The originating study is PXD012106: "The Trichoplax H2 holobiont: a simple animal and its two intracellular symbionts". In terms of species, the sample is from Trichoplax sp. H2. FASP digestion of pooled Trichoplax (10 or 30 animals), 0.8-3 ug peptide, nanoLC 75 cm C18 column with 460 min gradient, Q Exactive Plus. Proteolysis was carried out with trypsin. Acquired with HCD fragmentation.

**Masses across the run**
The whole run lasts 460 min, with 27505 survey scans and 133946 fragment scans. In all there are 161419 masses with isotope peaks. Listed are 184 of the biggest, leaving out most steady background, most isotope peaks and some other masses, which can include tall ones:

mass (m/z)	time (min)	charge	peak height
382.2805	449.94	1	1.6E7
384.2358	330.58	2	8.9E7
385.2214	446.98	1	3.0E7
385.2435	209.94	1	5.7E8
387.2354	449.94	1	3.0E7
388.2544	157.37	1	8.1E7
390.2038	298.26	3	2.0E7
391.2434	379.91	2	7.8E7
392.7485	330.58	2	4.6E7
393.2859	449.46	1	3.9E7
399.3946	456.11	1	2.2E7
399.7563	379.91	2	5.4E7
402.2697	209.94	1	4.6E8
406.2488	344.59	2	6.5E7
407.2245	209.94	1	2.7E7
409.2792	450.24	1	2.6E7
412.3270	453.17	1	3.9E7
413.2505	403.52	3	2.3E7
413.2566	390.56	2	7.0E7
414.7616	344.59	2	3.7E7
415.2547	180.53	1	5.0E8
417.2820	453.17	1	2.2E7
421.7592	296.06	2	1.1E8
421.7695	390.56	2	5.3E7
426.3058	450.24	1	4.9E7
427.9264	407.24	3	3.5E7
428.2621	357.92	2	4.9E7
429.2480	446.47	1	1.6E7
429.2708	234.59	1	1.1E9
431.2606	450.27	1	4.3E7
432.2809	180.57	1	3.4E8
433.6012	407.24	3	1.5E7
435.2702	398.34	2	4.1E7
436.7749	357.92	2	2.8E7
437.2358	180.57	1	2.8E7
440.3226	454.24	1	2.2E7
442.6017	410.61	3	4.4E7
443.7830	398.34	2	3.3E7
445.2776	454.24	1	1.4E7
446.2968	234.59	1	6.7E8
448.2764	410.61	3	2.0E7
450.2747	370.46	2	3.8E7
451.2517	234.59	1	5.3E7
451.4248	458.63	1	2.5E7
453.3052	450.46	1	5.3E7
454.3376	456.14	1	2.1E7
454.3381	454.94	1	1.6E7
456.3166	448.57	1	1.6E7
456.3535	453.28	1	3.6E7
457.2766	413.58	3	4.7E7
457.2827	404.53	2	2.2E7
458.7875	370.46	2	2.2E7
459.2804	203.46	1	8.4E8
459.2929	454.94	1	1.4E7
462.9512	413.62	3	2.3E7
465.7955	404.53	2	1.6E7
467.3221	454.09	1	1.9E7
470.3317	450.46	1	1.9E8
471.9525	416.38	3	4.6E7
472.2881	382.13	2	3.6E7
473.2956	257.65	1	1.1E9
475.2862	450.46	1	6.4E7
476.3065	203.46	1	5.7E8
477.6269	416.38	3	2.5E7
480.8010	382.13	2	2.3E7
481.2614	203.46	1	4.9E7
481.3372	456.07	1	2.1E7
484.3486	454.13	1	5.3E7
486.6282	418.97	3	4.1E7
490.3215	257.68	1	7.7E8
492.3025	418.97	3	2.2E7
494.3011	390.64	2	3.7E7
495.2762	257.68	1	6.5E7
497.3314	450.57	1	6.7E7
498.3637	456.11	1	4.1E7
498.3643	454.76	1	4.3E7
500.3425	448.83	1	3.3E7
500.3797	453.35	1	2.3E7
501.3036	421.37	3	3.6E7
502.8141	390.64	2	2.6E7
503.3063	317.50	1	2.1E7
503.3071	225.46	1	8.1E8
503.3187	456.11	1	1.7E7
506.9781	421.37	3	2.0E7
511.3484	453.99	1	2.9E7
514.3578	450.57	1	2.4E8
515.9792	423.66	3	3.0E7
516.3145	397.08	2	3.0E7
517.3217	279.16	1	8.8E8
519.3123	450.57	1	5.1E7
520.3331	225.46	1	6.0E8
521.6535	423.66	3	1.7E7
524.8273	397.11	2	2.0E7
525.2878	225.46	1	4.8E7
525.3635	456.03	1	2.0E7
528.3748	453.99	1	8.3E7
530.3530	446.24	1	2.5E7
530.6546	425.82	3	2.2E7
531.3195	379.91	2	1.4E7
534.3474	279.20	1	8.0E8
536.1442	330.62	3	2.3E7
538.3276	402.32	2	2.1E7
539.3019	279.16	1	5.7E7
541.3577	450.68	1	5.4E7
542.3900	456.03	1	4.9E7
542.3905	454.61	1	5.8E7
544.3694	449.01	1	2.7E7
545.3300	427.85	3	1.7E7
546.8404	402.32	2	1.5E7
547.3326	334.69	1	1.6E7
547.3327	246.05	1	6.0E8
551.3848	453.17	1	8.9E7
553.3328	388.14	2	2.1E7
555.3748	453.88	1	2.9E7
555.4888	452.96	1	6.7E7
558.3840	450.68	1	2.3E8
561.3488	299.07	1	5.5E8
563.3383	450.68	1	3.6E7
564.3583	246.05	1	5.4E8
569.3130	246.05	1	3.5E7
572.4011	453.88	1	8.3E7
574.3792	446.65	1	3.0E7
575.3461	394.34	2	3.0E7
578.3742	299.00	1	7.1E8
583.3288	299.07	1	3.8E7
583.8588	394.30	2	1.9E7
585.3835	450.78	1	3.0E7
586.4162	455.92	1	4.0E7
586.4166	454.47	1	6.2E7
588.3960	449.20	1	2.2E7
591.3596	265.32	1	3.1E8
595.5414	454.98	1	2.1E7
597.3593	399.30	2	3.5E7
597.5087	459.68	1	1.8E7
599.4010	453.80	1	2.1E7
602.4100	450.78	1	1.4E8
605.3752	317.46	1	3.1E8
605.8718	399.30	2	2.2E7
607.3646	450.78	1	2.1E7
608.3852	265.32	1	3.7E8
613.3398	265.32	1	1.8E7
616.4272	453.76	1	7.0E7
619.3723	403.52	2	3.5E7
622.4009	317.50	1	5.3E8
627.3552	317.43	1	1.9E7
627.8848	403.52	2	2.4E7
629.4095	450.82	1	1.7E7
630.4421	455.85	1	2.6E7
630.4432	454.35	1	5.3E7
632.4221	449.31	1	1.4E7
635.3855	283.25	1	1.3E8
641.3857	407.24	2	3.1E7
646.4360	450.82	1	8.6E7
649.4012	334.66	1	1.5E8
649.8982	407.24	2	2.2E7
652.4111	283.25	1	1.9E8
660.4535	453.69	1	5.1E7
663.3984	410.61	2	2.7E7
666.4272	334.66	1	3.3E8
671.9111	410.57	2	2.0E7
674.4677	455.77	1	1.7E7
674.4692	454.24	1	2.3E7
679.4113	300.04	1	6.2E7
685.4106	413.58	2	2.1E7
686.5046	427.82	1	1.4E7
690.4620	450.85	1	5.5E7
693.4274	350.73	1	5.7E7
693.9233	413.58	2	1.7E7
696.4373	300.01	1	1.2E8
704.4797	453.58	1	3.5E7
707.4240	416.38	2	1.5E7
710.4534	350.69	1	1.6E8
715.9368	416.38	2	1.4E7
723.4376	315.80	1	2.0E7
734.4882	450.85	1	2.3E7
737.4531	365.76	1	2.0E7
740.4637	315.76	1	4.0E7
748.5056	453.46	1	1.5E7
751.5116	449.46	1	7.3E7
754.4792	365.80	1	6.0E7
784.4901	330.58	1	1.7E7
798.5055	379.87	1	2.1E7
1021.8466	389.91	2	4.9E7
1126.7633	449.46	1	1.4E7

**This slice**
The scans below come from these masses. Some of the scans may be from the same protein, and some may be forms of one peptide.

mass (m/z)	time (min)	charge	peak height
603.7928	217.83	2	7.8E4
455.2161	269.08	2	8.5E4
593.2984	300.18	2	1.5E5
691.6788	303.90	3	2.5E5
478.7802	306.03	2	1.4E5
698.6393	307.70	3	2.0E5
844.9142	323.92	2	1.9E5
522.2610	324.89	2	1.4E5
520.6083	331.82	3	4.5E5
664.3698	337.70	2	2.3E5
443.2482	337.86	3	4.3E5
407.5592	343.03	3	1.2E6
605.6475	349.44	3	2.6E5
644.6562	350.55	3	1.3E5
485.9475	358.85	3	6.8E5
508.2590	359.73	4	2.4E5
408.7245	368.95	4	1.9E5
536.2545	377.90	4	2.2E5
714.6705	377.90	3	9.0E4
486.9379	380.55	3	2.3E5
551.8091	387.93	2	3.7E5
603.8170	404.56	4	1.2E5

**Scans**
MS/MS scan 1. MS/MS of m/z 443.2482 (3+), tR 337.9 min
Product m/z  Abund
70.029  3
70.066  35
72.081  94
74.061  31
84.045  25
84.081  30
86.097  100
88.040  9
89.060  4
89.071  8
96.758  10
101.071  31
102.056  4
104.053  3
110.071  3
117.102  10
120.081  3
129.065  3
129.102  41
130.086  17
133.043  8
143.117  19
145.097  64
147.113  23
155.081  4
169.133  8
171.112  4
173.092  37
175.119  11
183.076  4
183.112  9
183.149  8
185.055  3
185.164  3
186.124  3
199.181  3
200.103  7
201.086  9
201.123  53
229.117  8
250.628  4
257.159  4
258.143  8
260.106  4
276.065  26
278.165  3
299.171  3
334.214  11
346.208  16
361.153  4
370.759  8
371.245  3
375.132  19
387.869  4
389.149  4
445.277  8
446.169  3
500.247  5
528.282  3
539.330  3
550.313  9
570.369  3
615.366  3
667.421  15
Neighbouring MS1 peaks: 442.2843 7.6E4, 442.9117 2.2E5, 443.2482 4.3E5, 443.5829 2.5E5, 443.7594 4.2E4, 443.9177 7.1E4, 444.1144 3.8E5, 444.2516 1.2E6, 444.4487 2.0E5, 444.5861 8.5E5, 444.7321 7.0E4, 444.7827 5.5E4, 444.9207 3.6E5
Assignment: DLDRIAAQVAQK
Reliability: 90%
Fragment annotation:
m/z 147.113: y1
m/z 74.061: y1++
m/z 346.208: y3
m/z 445.277: y4
m/z 550.313: y10++
m/z 229.117: b2
m/z 500.247: b4
m/z 250.628: b4++
m/z 129.102: y1-H2O
m/z 130.086: y1-NH3
m/z 257.159: y2-H2O
m/z 258.143: y2-NH3
m/z 88.040: a1
m/z 201.123: a2
m/z 143.117: internal VA-CO
m/z 171.112: internal VA
m/z 200.103: internal AQ
m/z 299.171: internal AQV
m/z 72.081: V immonium
m/z 84.045: Q-NH3 immonium
m/z 84.081: K-NH3 immonium
m/z 86.097: L/I immonium
m/z 101.071: Q immonium

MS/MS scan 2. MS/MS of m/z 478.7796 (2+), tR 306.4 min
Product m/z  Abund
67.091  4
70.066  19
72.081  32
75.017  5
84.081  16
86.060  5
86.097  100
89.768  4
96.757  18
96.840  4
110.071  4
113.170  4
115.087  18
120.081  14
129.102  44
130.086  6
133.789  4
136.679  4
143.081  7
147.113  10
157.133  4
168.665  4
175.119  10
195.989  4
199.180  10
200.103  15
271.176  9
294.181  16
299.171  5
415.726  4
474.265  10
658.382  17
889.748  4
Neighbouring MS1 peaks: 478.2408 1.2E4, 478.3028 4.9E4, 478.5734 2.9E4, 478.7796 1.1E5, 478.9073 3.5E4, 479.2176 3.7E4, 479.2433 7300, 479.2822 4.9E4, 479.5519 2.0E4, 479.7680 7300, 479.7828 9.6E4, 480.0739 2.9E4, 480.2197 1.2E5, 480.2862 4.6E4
Assignment: AAGVAIGLER
Reliability: 99%
Fragment annotation:
m/z 175.119: y1
m/z 474.265: y4
m/z 294.181: y5++
m/z 658.382: y6
m/z 143.081: b2
m/z 200.103: b3
m/z 299.171: b4
m/z 115.087: a2
m/z 271.176: a4
m/z 72.081: V immonium
m/z 86.097: L/I immonium

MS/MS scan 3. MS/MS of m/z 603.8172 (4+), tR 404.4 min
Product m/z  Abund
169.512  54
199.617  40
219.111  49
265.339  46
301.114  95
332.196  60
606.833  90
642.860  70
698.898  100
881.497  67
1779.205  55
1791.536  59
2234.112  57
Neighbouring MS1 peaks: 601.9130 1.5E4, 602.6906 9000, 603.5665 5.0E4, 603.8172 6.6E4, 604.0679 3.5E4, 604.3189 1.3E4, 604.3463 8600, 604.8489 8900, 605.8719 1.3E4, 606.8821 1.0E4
Assignment: ANDITEEEIIAFIASEVGPHKK at M+1
Reliability: 60%
Other possibilities: none of these [40%]
Fragment annotation:
m/z 881.497: y8
m/z 606.833: y11++
m/z 698.898: y13++
m/z 301.114: b3
m/z 219.111: internal AF
m/z 332.196: internal IAF

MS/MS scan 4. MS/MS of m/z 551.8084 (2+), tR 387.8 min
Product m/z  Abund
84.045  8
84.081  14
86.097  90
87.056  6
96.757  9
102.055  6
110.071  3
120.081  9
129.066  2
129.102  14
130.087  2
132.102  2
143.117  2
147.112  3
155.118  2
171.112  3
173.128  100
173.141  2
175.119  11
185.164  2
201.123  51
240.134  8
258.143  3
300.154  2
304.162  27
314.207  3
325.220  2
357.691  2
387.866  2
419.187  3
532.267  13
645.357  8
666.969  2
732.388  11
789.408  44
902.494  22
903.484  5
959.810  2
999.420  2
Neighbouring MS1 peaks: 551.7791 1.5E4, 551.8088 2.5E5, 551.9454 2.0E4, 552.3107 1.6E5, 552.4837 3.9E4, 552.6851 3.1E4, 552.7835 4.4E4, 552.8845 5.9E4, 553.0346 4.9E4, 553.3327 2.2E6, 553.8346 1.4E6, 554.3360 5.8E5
Assignment: SLLGSILDER
Reliability: 99%
Fragment annotation:
m/z 175.119: y1
m/z 304.162: y2
m/z 419.187: y3
m/z 532.267: y4
m/z 645.357: y5
m/z 732.388: y6
m/z 789.408: y7
m/z 902.494: y8
m/z 201.123: b2
m/z 314.207: b3
m/z 357.691: y6-H2O++
m/z 173.128: a2
m/z 143.117: internal LG-CO
m/z 171.112: internal LG
m/z 240.134: internal LGS-H2O
m/z 258.143: internal LGS
m/z 84.045: E-H2O immonium
m/z 86.097: L/I immonium
m/z 102.055: E immonium

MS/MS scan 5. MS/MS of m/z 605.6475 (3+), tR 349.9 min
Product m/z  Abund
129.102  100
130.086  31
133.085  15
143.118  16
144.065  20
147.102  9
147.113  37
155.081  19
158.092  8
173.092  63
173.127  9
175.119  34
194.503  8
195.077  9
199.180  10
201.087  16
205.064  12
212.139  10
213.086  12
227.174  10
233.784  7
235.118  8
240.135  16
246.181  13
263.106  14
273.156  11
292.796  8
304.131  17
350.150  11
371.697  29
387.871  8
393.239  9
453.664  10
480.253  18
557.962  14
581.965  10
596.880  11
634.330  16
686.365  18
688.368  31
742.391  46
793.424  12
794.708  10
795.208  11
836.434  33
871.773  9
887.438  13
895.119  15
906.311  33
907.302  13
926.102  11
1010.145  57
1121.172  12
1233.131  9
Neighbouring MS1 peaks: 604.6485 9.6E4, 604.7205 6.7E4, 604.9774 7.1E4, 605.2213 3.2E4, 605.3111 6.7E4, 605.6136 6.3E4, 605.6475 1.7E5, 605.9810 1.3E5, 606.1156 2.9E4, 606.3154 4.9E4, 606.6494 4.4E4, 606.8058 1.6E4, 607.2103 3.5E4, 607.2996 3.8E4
Assignment: (ac)-TSGGVTVKDVSPHDFVK
Reliability: 90%
Fragment annotation:
m/z 147.113: y1
m/z 246.181: y2
m/z 742.391: y6
m/z 371.697: y6++
m/z 686.365: y12++
m/z 836.434: y16++
m/z 557.962: y16+++
m/z 144.065: b1
m/z 887.438: b9
m/z 129.102: y1-H2O
m/z 130.086: y1-NH3
m/z 213.086: b2-H2O

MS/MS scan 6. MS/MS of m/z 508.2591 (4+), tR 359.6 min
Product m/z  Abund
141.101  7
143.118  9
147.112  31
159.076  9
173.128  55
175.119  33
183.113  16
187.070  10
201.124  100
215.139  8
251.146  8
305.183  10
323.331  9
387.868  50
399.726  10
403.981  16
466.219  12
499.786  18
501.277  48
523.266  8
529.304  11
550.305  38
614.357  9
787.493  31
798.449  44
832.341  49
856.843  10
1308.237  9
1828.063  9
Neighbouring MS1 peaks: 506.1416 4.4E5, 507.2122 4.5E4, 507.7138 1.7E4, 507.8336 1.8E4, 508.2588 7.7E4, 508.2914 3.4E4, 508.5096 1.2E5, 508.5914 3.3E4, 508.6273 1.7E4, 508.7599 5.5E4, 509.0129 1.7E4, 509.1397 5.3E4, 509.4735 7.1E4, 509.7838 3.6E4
Assignment: GRDESTGEVTSLSGHLVGTK
Reliability: 90%
Fragment annotation:
m/z 147.112: y1
m/z 305.183: y3
m/z 798.449: y8
m/z 399.726: y8++
m/z 499.786: y10++
m/z 550.305: y11++
m/z 832.341: b8

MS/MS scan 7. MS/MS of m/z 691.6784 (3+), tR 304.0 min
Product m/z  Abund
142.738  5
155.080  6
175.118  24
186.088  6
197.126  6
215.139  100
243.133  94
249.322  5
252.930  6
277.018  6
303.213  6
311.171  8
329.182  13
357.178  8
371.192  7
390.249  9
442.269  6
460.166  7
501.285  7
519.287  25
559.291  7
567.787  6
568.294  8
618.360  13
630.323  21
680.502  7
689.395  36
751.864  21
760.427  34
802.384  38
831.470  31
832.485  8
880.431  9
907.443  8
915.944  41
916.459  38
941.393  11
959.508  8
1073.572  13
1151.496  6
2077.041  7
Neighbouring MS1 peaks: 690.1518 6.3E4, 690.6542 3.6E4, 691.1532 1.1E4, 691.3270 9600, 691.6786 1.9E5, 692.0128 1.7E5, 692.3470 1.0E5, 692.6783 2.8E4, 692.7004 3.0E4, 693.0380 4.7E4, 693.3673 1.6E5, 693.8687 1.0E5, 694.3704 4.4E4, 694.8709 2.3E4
Assignment: IEAGVTNEDANQAAAVESKR
Reliability: 99%
Fragment annotation:
m/z 175.118: y1
m/z 303.213: y2
m/z 390.249: y3
m/z 519.287: y4
m/z 618.360: y5
m/z 689.395: y6
m/z 760.427: y7
m/z 831.470: y8
m/z 959.508: y9
m/z 1073.572: y10
m/z 630.323: y12++
m/z 751.864: y14++
m/z 802.384: y15++
m/z 880.431: y17++
m/z 915.944: y18++
m/z 243.133: b2
m/z 371.192: b4
m/z 501.285: y4-H2O
m/z 907.443: y18-NH3++
m/z 215.139: a2
m/z 186.088: internal AN
m/z 329.182: internal AGVT
m/z 357.178: internal EAGV
m/z 460.166: internal TNED

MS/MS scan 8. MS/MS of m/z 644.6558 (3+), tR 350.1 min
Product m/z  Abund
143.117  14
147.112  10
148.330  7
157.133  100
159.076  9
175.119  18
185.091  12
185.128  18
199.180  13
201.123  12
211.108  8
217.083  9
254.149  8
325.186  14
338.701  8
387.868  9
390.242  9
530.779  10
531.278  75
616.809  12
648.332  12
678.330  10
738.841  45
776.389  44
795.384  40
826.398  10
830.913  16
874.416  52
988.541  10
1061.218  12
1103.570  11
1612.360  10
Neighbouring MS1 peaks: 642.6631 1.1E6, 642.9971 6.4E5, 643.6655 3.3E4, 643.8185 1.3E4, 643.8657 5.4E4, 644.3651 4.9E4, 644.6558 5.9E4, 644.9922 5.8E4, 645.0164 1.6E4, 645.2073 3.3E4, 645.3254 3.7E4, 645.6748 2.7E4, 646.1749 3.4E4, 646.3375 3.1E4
Assignment: ALSALDEEDLVQEEKSR
Reliability: 99%
Fragment annotation:
m/z 175.119: y1
m/z 390.242: y3
m/z 648.332: y5
m/z 776.389: y6
m/z 988.541: y8
m/z 1103.570: y9
m/z 616.809: y10++
m/z 738.841: y12++
m/z 795.384: y13++
m/z 830.913: y14++
m/z 874.416: y15++
m/z 185.128: b2
m/z 254.149: b3-H2O
m/z 325.186: b4-H2O
m/z 157.133: a2
m/z 159.076: internal SA
m/z 201.123: internal LS

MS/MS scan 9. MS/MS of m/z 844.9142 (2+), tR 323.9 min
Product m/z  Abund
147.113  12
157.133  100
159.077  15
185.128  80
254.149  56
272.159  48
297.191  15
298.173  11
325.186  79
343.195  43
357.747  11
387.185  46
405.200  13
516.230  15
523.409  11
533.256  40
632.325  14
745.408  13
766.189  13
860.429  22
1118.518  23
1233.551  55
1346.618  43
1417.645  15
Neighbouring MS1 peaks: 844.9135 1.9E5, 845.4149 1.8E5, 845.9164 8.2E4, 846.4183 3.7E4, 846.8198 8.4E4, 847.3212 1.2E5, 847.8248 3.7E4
Against scan 8, the neutral mass is about 243.13 Da lighter. The peaks in common include scan 8's b2. Shifted by that mass: that scan's y3 to 147.113 (y1 here), y5 to 405.200 (y3 here), y6 to 533.256 (y4 here), y8 to 745.408 (y6 here), y9 to 860.429 (y7 here).
Assignment: ALSALDEEDLVQEEK
Reliability: 99%
Fragment annotation:
m/z 147.113: y1
m/z 405.200: y3
m/z 533.256: y4
m/z 632.325: y5
m/z 745.408: y6
m/z 860.429: y7
m/z 1118.518: y9
m/z 1233.551: y10
m/z 1346.618: y11
m/z 1417.645: y12
m/z 185.128: b2
m/z 272.159: b3
m/z 343.195: b4
m/z 387.185: y3-H2O
m/z 516.230: y4-NH3
m/z 254.149: b3-H2O
m/z 325.186: b4-H2O
m/z 157.133: a2
m/z 159.077: internal SA

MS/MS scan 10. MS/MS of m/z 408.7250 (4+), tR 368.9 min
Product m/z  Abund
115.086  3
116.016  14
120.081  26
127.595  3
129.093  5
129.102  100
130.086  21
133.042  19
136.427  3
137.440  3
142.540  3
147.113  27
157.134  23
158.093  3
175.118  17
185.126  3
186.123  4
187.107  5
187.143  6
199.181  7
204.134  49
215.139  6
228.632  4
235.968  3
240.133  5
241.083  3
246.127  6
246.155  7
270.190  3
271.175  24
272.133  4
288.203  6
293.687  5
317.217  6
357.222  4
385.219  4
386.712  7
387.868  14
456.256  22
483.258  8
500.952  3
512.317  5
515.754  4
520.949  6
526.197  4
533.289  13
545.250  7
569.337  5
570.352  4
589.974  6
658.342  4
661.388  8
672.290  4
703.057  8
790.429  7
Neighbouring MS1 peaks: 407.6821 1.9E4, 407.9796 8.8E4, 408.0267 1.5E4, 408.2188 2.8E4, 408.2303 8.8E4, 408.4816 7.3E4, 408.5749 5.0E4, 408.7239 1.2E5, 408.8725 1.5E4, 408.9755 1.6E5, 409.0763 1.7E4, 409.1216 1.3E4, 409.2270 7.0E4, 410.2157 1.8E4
Assignment: AIRDLC(cam)LEKDTIGK
Reliability: 99%
Fragment annotation:
m/z 147.113: y1
m/z 204.134: y2
m/z 317.217: y3
m/z 533.289: y5
m/z 661.388: y6
m/z 790.429: y7
m/z 483.258: y12+++
m/z 520.949: y13+++
m/z 185.126: b2
m/z 456.256: b4
m/z 228.632: b4++
m/z 569.337: b5
m/z 658.342: b11++
m/z 129.102: y1-H2O
m/z 130.086: y1-NH3
m/z 186.123: y2-H2O
m/z 187.107: y2-NH3
m/z 386.712: y7-H2O++
m/z 157.134: a2
m/z 385.219: internal IRD
m/z 545.250: internal RDLC(cam)
m/z 133.042: C(cam) immonium

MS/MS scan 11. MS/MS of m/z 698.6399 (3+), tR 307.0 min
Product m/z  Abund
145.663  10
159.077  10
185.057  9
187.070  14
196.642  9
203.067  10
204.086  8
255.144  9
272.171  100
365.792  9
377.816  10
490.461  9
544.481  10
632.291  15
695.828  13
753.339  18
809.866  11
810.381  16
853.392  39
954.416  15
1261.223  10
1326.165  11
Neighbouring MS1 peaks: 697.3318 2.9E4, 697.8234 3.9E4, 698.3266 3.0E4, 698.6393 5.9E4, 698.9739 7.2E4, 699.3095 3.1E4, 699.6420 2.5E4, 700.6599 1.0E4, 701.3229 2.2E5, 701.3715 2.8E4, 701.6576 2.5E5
Assignment: ADDSSLDQETSRDC(cam)IEPR
Reliability: 90%
Fragment annotation:
m/z 272.171: y2
m/z 695.828: y11++
m/z 753.339: y12++
m/z 809.866: y13++
m/z 853.392: y14++
m/z 954.416: y16++
m/z 187.070: b2
m/z 255.144: y2-NH3
m/z 159.077: a2
m/z 185.057: internal DS-H2O
m/z 203.067: internal DS

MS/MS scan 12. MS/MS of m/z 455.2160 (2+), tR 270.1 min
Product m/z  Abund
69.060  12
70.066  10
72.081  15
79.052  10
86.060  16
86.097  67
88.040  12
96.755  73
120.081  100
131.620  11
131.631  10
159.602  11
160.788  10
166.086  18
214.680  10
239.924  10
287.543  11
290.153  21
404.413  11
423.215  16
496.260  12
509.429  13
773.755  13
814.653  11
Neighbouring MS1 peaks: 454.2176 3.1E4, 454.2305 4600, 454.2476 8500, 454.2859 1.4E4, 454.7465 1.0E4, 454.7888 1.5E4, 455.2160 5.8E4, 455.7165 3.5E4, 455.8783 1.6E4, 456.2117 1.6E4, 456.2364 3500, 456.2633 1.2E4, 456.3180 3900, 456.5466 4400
Assignment: NRPQTM(ox)F
Reliability: 90%
Fragment annotation:
m/z 166.086: y1
m/z 496.260: b4
m/z 290.153: b5-H2O++
m/z 423.215: precursor-CH4SO++
m/z 70.066: P immonium
m/z 120.081: F immonium

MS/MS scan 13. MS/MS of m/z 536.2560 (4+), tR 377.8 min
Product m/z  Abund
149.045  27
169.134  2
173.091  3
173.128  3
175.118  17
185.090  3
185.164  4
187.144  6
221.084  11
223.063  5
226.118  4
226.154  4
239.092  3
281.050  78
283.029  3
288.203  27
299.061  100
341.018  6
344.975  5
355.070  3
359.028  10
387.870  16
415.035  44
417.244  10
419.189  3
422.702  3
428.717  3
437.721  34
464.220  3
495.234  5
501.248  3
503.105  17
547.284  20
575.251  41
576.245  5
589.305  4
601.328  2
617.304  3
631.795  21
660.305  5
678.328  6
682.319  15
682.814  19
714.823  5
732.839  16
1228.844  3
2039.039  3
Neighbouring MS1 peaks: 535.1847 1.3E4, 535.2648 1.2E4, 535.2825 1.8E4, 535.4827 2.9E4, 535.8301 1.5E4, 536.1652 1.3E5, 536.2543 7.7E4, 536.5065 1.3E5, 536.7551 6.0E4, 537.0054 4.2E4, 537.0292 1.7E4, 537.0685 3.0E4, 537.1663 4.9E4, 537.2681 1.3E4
Assignment: KPSSFMTTIC(cam)DERGDELR
Reliability: 99%
Fragment annotation:
m/z 175.118: y1
m/z 288.203: y2
m/z 417.244: y3
m/z 437.721: y7++
m/z 495.234: y8++
m/z 575.251: y9++
m/z 631.795: y10++
m/z 682.319: y11++
m/z 732.839: y12++
m/z 226.154: b2
m/z 547.284: b5
m/z 678.328: b6
m/z 428.717: y7-H2O++
m/z 419.189: internal PSSF

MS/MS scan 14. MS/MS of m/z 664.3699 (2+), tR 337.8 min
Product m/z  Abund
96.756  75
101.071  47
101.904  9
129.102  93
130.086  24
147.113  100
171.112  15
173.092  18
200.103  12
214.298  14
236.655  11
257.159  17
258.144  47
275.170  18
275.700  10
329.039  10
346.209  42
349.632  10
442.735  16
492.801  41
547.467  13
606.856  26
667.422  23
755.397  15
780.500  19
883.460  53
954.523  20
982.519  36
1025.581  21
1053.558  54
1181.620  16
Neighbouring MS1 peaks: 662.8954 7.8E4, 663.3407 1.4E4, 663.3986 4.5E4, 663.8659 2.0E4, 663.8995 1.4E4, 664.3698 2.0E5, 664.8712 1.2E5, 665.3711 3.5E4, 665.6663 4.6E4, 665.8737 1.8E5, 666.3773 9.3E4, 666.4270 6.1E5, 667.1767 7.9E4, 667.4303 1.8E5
Assignment: DLDRIAAQVAQK
Reliability: 99%
Fragment annotation:
m/z 147.113: y1
m/z 275.170: y2
m/z 346.209: y3
m/z 492.801: y9++
m/z 606.856: y11++
m/z 755.397: b7
m/z 883.460: b8
m/z 982.519: b9
m/z 1053.558: b10
m/z 1181.620: b11
m/z 129.102: y1-H2O
m/z 130.086: y1-NH3
m/z 257.159: y2-H2O
m/z 258.144: y2-NH3
m/z 171.112: internal VA
m/z 200.103: internal AQ
m/z 101.071: Q immonium

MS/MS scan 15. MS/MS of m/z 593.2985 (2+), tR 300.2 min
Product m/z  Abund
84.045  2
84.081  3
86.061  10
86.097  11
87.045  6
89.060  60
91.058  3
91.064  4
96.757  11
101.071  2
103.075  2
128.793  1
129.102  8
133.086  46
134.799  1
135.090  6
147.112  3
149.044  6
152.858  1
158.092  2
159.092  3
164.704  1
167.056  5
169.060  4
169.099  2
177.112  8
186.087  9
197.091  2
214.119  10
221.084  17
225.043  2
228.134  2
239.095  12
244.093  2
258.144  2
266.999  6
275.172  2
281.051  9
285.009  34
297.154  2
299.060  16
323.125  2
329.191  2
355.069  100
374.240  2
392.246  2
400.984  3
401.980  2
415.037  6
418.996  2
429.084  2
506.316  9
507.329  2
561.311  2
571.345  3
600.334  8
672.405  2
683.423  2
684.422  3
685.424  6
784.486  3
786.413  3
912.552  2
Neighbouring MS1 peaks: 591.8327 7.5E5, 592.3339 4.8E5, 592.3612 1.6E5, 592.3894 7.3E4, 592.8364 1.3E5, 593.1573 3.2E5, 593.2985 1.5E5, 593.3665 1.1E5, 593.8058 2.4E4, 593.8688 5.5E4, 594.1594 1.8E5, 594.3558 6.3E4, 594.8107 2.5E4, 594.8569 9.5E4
Assignment: VNADWPEVQK
Reliability: 90%
Fragment annotation:
m/z 147.112: y1
m/z 275.172: y2
m/z 374.240: y3
m/z 600.334: y5
m/z 786.413: y6
m/z 214.119: b2
m/z 129.102: y1-H2O
m/z 258.144: y2-NH3
m/z 197.091: b2-NH3
m/z 84.045: E-H2O immonium
m/z 84.081: K-NH3 immonium
m/z 101.071: Q immonium
m/z 159.092: W immonium

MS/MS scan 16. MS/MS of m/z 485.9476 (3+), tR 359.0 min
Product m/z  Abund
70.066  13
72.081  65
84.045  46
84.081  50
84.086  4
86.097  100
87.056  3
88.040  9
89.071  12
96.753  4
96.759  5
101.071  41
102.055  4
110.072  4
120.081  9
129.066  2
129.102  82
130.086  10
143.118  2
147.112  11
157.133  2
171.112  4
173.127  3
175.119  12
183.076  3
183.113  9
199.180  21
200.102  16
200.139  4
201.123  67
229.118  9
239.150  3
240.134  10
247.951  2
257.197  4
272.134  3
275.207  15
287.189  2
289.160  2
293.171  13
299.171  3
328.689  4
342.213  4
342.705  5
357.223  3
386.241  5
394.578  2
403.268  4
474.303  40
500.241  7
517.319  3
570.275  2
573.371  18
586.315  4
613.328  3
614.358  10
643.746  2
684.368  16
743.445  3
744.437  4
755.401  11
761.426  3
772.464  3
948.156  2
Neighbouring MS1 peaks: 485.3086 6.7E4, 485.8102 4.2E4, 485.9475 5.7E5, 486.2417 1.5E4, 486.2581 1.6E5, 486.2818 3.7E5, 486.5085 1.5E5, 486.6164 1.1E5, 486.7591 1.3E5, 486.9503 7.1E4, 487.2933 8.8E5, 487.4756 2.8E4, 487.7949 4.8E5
Compared with scan 14, the neutral mass is about 128.10 Da heavier. Shared peaks include that scan's b7 and y1. Moved by the same mass: scan 14's y2 to 403.268 (y3 here), y3 to 474.303 (y4 here).
Assignment: DLDRIAAQVAQKK
Reliability: 99%
Fragment annotation:
m/z 147.112: y1
m/z 275.207: y2
m/z 403.268: y3
m/z 474.303: y4
m/z 573.371: y5
m/z 287.189: y5++
m/z 772.464: y7
m/z 614.358: y11++
m/z 229.118: b2
m/z 500.241: b4
m/z 613.328: b5
m/z 684.368: b6
m/z 755.401: b7
m/z 129.102: y1-H2O
m/z 130.086: y1-NH3
m/z 257.197: y2-H2O
m/z 386.241: y3-NH3
m/z 342.705: y6-NH3++
m/z 88.040: a1
m/z 201.123: a2
m/z 143.118: internal VA-CO
m/z 171.112: internal VA
m/z 200.102: internal AQ
m/z 272.134: internal DR
m/z 299.171: internal AQV
m/z 72.081: V immonium
m/z 84.045: Q-NH3 immonium
m/z 84.081: K-NH3 immonium
m/z 86.097: L/I immonium
m/z 101.071: Q immonium

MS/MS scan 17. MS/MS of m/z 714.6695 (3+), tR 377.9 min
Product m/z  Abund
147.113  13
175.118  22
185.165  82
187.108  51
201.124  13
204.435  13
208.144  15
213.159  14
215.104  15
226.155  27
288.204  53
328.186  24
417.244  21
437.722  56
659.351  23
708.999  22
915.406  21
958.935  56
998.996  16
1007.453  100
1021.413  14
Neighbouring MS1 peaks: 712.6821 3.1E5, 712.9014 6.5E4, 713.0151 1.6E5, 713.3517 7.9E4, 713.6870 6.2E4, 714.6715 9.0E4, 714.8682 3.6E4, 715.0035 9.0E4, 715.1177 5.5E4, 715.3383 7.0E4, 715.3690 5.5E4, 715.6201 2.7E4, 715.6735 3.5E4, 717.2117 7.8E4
Same neutral mass as scan 13, at another charge and at about the same time. Shared peaks include scan 13's b2, y1, y2, y3 and y7++.
Assignment: KPSSFMTTIC(cam)DERGDELR
Reliability: 90%
Fragment annotation:
m/z 175.118: y1
m/z 288.204: y2
m/z 417.244: y3
m/z 437.722: y7++
m/z 915.406: y15++
m/z 958.935: y16++
m/z 1007.453: y17++
m/z 226.155: b2
m/z 208.144: b2-H2O
m/z 708.999: precursor-NH3+++

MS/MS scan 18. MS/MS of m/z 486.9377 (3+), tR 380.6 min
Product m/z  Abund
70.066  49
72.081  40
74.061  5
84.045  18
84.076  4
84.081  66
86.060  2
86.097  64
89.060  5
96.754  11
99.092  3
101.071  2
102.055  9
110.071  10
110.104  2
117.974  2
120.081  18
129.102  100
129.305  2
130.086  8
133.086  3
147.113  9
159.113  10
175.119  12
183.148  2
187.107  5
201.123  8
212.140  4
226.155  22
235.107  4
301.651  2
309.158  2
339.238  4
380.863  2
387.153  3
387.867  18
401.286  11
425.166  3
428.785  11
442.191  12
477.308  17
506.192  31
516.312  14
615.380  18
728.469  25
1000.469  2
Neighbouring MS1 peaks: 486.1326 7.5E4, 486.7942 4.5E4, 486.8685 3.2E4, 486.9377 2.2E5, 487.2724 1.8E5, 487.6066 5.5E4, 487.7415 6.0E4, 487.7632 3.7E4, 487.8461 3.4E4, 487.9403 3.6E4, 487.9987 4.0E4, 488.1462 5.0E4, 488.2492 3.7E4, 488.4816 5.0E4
Assignment: M(ox)KDDPKLVDILR
Reliability: 99%
Fragment annotation:
m/z 175.119: y1
m/z 401.286: y3
m/z 516.312: y4
m/z 615.380: y5
m/z 728.469: y6
m/z 428.785: y7++
m/z 477.308: y8++
m/z 506.192: b4
m/z 212.140: b2-CH4SO
m/z 442.191: b4-CH4SO
m/z 226.155: internal PK
m/z 339.238: internal PKL
m/z 70.066: P immonium
m/z 72.081: V immonium
m/z 84.081: K-NH3 immonium
m/z 86.097: L/I immonium

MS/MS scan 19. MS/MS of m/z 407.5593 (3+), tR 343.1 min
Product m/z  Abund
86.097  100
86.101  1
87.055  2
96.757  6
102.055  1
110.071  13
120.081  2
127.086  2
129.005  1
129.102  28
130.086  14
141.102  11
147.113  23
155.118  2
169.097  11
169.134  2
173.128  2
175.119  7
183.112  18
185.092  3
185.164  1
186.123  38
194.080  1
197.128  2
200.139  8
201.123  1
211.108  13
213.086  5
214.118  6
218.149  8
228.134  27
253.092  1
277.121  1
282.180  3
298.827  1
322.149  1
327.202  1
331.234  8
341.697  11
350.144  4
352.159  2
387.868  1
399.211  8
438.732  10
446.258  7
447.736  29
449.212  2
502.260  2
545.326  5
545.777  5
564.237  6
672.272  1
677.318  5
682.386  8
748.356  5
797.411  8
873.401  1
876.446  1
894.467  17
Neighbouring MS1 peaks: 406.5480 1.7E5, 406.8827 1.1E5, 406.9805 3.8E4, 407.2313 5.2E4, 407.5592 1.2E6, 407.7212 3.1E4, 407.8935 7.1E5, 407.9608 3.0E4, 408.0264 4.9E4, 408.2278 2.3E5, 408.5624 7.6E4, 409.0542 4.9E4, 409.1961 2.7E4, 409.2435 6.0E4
Assignment: LNVPDHVDLAK
Reliability: 99%
Fragment annotation:
m/z 147.113: y1
m/z 218.149: y2
m/z 331.234: y3
m/z 446.258: y4
m/z 545.326: y5
m/z 682.386: y6
m/z 341.697: y6++
m/z 797.411: y7
m/z 399.211: y7++
m/z 894.467: y8
m/z 447.736: y8++
m/z 298.827: y8+++
m/z 228.134: b2
m/z 327.202: b3
m/z 502.260: b9++
m/z 129.102: y1-H2O
m/z 130.086: y1-NH3
m/z 201.123: y2-NH3
m/z 876.446: y8-H2O
m/z 438.732: y8-H2O++
m/z 545.777: y10-NH3++
m/z 211.108: b2-NH3
m/z 873.401: b8-NH3
m/z 200.139: a2
m/z 169.134: internal VP-CO
m/z 185.092: internal PD-CO
m/z 186.123: internal NV-CO
m/z 197.128: internal VP
m/z 213.086: internal PD
m/z 214.118: internal NV
m/z 253.092: internal DH
m/z 350.144: internal PDH
m/z 352.159: internal DHV
m/z 449.212: internal VPDH
m/z 564.237: internal PDHVD
m/z 86.097: L/I immonium
m/z 87.055: N immonium
m/z 110.071: H immonium

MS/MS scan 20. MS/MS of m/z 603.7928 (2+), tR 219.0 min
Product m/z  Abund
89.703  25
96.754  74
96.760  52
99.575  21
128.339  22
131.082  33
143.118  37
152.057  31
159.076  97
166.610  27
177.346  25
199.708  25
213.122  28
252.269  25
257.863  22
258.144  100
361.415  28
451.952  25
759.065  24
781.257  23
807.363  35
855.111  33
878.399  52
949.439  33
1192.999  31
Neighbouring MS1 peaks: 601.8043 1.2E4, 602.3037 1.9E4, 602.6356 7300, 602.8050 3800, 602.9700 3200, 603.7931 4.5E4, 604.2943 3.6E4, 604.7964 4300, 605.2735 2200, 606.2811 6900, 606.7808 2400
Assignment: SAVAASNLDC(cam)AK
Reliability: 90%
Fragment annotation:
m/z 807.363: y7
m/z 878.399: y8
m/z 949.439: y9
m/z 159.076: b2
m/z 258.144: b3
m/z 131.082: a2

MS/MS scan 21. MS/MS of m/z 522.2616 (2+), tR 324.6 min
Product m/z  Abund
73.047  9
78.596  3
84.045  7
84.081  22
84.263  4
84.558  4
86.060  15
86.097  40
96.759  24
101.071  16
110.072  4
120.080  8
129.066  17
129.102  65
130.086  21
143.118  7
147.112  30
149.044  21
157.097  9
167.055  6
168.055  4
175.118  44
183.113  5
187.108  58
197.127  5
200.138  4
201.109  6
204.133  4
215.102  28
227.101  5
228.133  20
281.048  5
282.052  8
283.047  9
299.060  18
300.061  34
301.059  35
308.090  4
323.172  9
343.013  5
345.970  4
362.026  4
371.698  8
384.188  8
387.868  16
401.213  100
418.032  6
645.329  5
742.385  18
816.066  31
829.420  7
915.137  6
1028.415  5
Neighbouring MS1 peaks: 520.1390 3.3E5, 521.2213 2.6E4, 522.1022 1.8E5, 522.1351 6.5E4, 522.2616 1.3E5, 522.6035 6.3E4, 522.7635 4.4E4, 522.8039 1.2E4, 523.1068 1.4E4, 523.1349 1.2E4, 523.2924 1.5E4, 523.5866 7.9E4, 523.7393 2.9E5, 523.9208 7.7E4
Against scan 5, this peptide measures about 771.41 Da lighter. Shared peaks include scan 5's y1, y6 and y6++.
Assignment: DVSPHDFVK
Reliability: 95%
Fragment annotation:
m/z 147.112: y1
m/z 645.329: y5
m/z 323.172: y5++
m/z 742.385: y6
m/z 371.698: y6++
m/z 829.420: y7
m/z 215.102: b2
m/z 129.102: y1-H2O
m/z 130.086: y1-NH3
m/z 187.108: a2
m/z 84.081: K-NH3 immonium
m/z 110.072: H immonium
m/z 120.080: F immonium

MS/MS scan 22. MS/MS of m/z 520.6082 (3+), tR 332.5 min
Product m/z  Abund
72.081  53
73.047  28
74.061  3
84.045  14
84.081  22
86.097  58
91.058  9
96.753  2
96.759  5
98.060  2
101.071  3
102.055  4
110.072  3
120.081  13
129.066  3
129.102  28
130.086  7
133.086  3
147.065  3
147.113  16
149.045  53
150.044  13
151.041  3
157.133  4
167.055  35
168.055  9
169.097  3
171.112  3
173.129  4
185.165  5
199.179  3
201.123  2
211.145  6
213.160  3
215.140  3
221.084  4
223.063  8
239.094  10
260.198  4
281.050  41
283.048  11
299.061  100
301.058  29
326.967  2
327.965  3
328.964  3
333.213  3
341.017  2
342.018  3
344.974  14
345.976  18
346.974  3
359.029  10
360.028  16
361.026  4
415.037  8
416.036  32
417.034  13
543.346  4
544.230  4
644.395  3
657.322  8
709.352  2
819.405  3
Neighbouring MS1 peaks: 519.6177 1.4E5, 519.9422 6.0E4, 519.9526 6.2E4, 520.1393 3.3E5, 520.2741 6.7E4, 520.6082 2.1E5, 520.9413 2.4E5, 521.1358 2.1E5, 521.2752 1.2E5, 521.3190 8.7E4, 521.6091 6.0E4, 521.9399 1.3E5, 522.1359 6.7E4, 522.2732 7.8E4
Assignment: NKDGEIVC(cam)TPIVSK
Reliability: 90%
Fragment annotation:
m/z 147.113: y1
m/z 74.061: y1++
m/z 333.213: y3
m/z 543.346: y5
m/z 644.395: y6
m/z 544.230: b5
m/z 657.322: b6
m/z 129.102: y1-H2O
m/z 130.086: y1-NH3
m/z 215.140: y4-NH3++
m/z 72.081: V immonium
m/z 84.045: E-H2O immonium
m/z 84.081: K-NH3 immonium
m/z 86.097: L/I immonium
m/z 102.055: E immonium

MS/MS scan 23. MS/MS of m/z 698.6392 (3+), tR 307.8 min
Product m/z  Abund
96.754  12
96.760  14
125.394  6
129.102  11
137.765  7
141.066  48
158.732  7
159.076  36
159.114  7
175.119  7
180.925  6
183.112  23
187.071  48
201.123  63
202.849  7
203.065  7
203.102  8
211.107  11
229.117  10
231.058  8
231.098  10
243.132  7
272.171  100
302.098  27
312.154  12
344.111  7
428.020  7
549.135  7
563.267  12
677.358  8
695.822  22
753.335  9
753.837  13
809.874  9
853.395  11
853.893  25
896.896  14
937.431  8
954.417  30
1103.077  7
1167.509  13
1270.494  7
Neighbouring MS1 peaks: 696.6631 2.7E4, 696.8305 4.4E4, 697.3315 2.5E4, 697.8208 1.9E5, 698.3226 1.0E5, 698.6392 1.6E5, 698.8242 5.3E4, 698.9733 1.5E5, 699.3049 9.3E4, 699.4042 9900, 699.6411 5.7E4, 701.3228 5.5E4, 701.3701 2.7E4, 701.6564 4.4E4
Same precursor as scan 11. Shared peaks include scan 11's b2, y2, y11++, y12++, y13++, y14++ and y16++.
Assignment: ADDSSLDQETSRDC(cam)IEPR
Reliability: 90%
Fragment annotation:
m/z 175.119: y1
m/z 272.171: y2
m/z 695.822: y11++
m/z 753.335: y12++
m/z 809.874: y13++
m/z 853.395: y14++
m/z 954.417: y16++
m/z 187.071: b2
m/z 302.098: b3
m/z 159.076: a2
m/z 183.112: internal SL-H2O
m/z 201.123: internal SL
m/z 203.065: internal DS
m/z 203.102: internal ET-CO
m/z 229.117: internal LD
m/z 231.058: internal DD
m/z 231.098: internal ET
m/z 243.132: internal IE
m/z 753.837: y12++ iso1

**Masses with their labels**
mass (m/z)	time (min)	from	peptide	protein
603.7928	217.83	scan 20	SAVAASNLDC(cam)AK	ATP-citrate synthase (B3RQH9)
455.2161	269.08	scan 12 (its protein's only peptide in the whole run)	NRPQTM(ox)F	Uncharacterized protein (B3S2F6) (rests on one peptide)
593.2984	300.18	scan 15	VNADWPEVQK	ATP-citrate synthase (B3RQH9)
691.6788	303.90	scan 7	IEAGVTNEDANQAAAVESKR	U5 small nuclear ribonucleoprotein 200 kDa helicase (B3SBW2)
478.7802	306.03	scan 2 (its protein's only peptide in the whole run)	AAGVAIGLER	UDP-glucuronosyltransferase (B3RST3) (rests on one peptide)
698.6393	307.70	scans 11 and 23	ADDSSLDQETSRDC(cam)IEPR	U5 small nuclear ribonucleoprotein 200 kDa helicase (B3SBW2)
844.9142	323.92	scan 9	ALSALDEEDLVQEEK	U5 small nuclear ribonucleoprotein 200 kDa helicase (B3SBW2)
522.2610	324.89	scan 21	DVSPHDFVK	40S ribosomal protein S19 (B3S4T5)
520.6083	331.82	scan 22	NKDGEIVC(cam)TPIVSK	protein-synthesizing GTPase (B3RYA1)
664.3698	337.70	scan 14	DLDRIAAQVAQK	40S ribosomal protein S19 (B3S4T5)
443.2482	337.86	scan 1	DLDRIAAQVAQK	40S ribosomal protein S19 (B3S4T5)
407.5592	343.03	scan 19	LNVPDHVDLAK	40S ribosomal protein S19 (B3S4T5)
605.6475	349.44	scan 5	(ac)-TSGGVTVKDVSPHDFVK	40S ribosomal protein S19 (B3S4T5)
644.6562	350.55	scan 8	ALSALDEEDLVQEEKSR	U5 small nuclear ribonucleoprotein 200 kDa helicase (B3SBW2)
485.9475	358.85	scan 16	DLDRIAAQVAQKK	40S ribosomal protein S19 (B3S4T5)
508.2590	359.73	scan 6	GRDESTGEVTSLSGHLVGTK	U5 small nuclear ribonucleoprotein 200 kDa helicase (B3SBW2)
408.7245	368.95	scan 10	AIRDLC(cam)LEKDTIGK	U5 small nuclear ribonucleoprotein 200 kDa helicase (B3SBW2)
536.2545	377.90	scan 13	KPSSFMTTIC(cam)DERGDELR	ATP-citrate synthase (B3RQH9)
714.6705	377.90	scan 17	KPSSFMTTIC(cam)DERGDELR	ATP-citrate synthase (B3RQH9)
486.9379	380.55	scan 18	M(ox)KDDPKLVDILR	U5 small nuclear ribonucleoprotein 200 kDa helicase (B3SBW2)
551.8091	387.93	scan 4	SLLGSILDER	U5 small nuclear ribonucleoprotein 200 kDa helicase (B3SBW2)
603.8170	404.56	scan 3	ANDITEEEIIAFIASEVGPHKK at M+1 (uncertain)	Luciferin 4-monooxygenase (B3RXG7), if the peptide is right

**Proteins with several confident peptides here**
- Scans 1, 5, 14, 16, 19 and 21: 5 peptides of 40S ribosomal protein S19 (TRIADDRAFT_38108, B3S4T5, Trichoplax adhaerens). These scans cover residues 2-18, 30-40 and 133-145 of its 147 residues.
- Scans 4, 6, 7, 8, 9, 10, 11, 18 and 23: 8 peptides of U5 small nuclear ribonucleoprotein 200 kDa helicase (TRIADDRAFT_51100, B3SBW2, Trichoplax adhaerens). These scans cover residues 32-51, 159-168, 244-261, 350-378, 387-406 and 736-749 of its 2140 residues.
- Scans 13, 15, 17 and 20: 3 peptides of ATP-citrate synthase (TRIADDRAFT_22398, B3RQH9, Trichoplax adhaerens). These scans cover residues 29-40, 72-81 and 822-839 of its 1088 residues.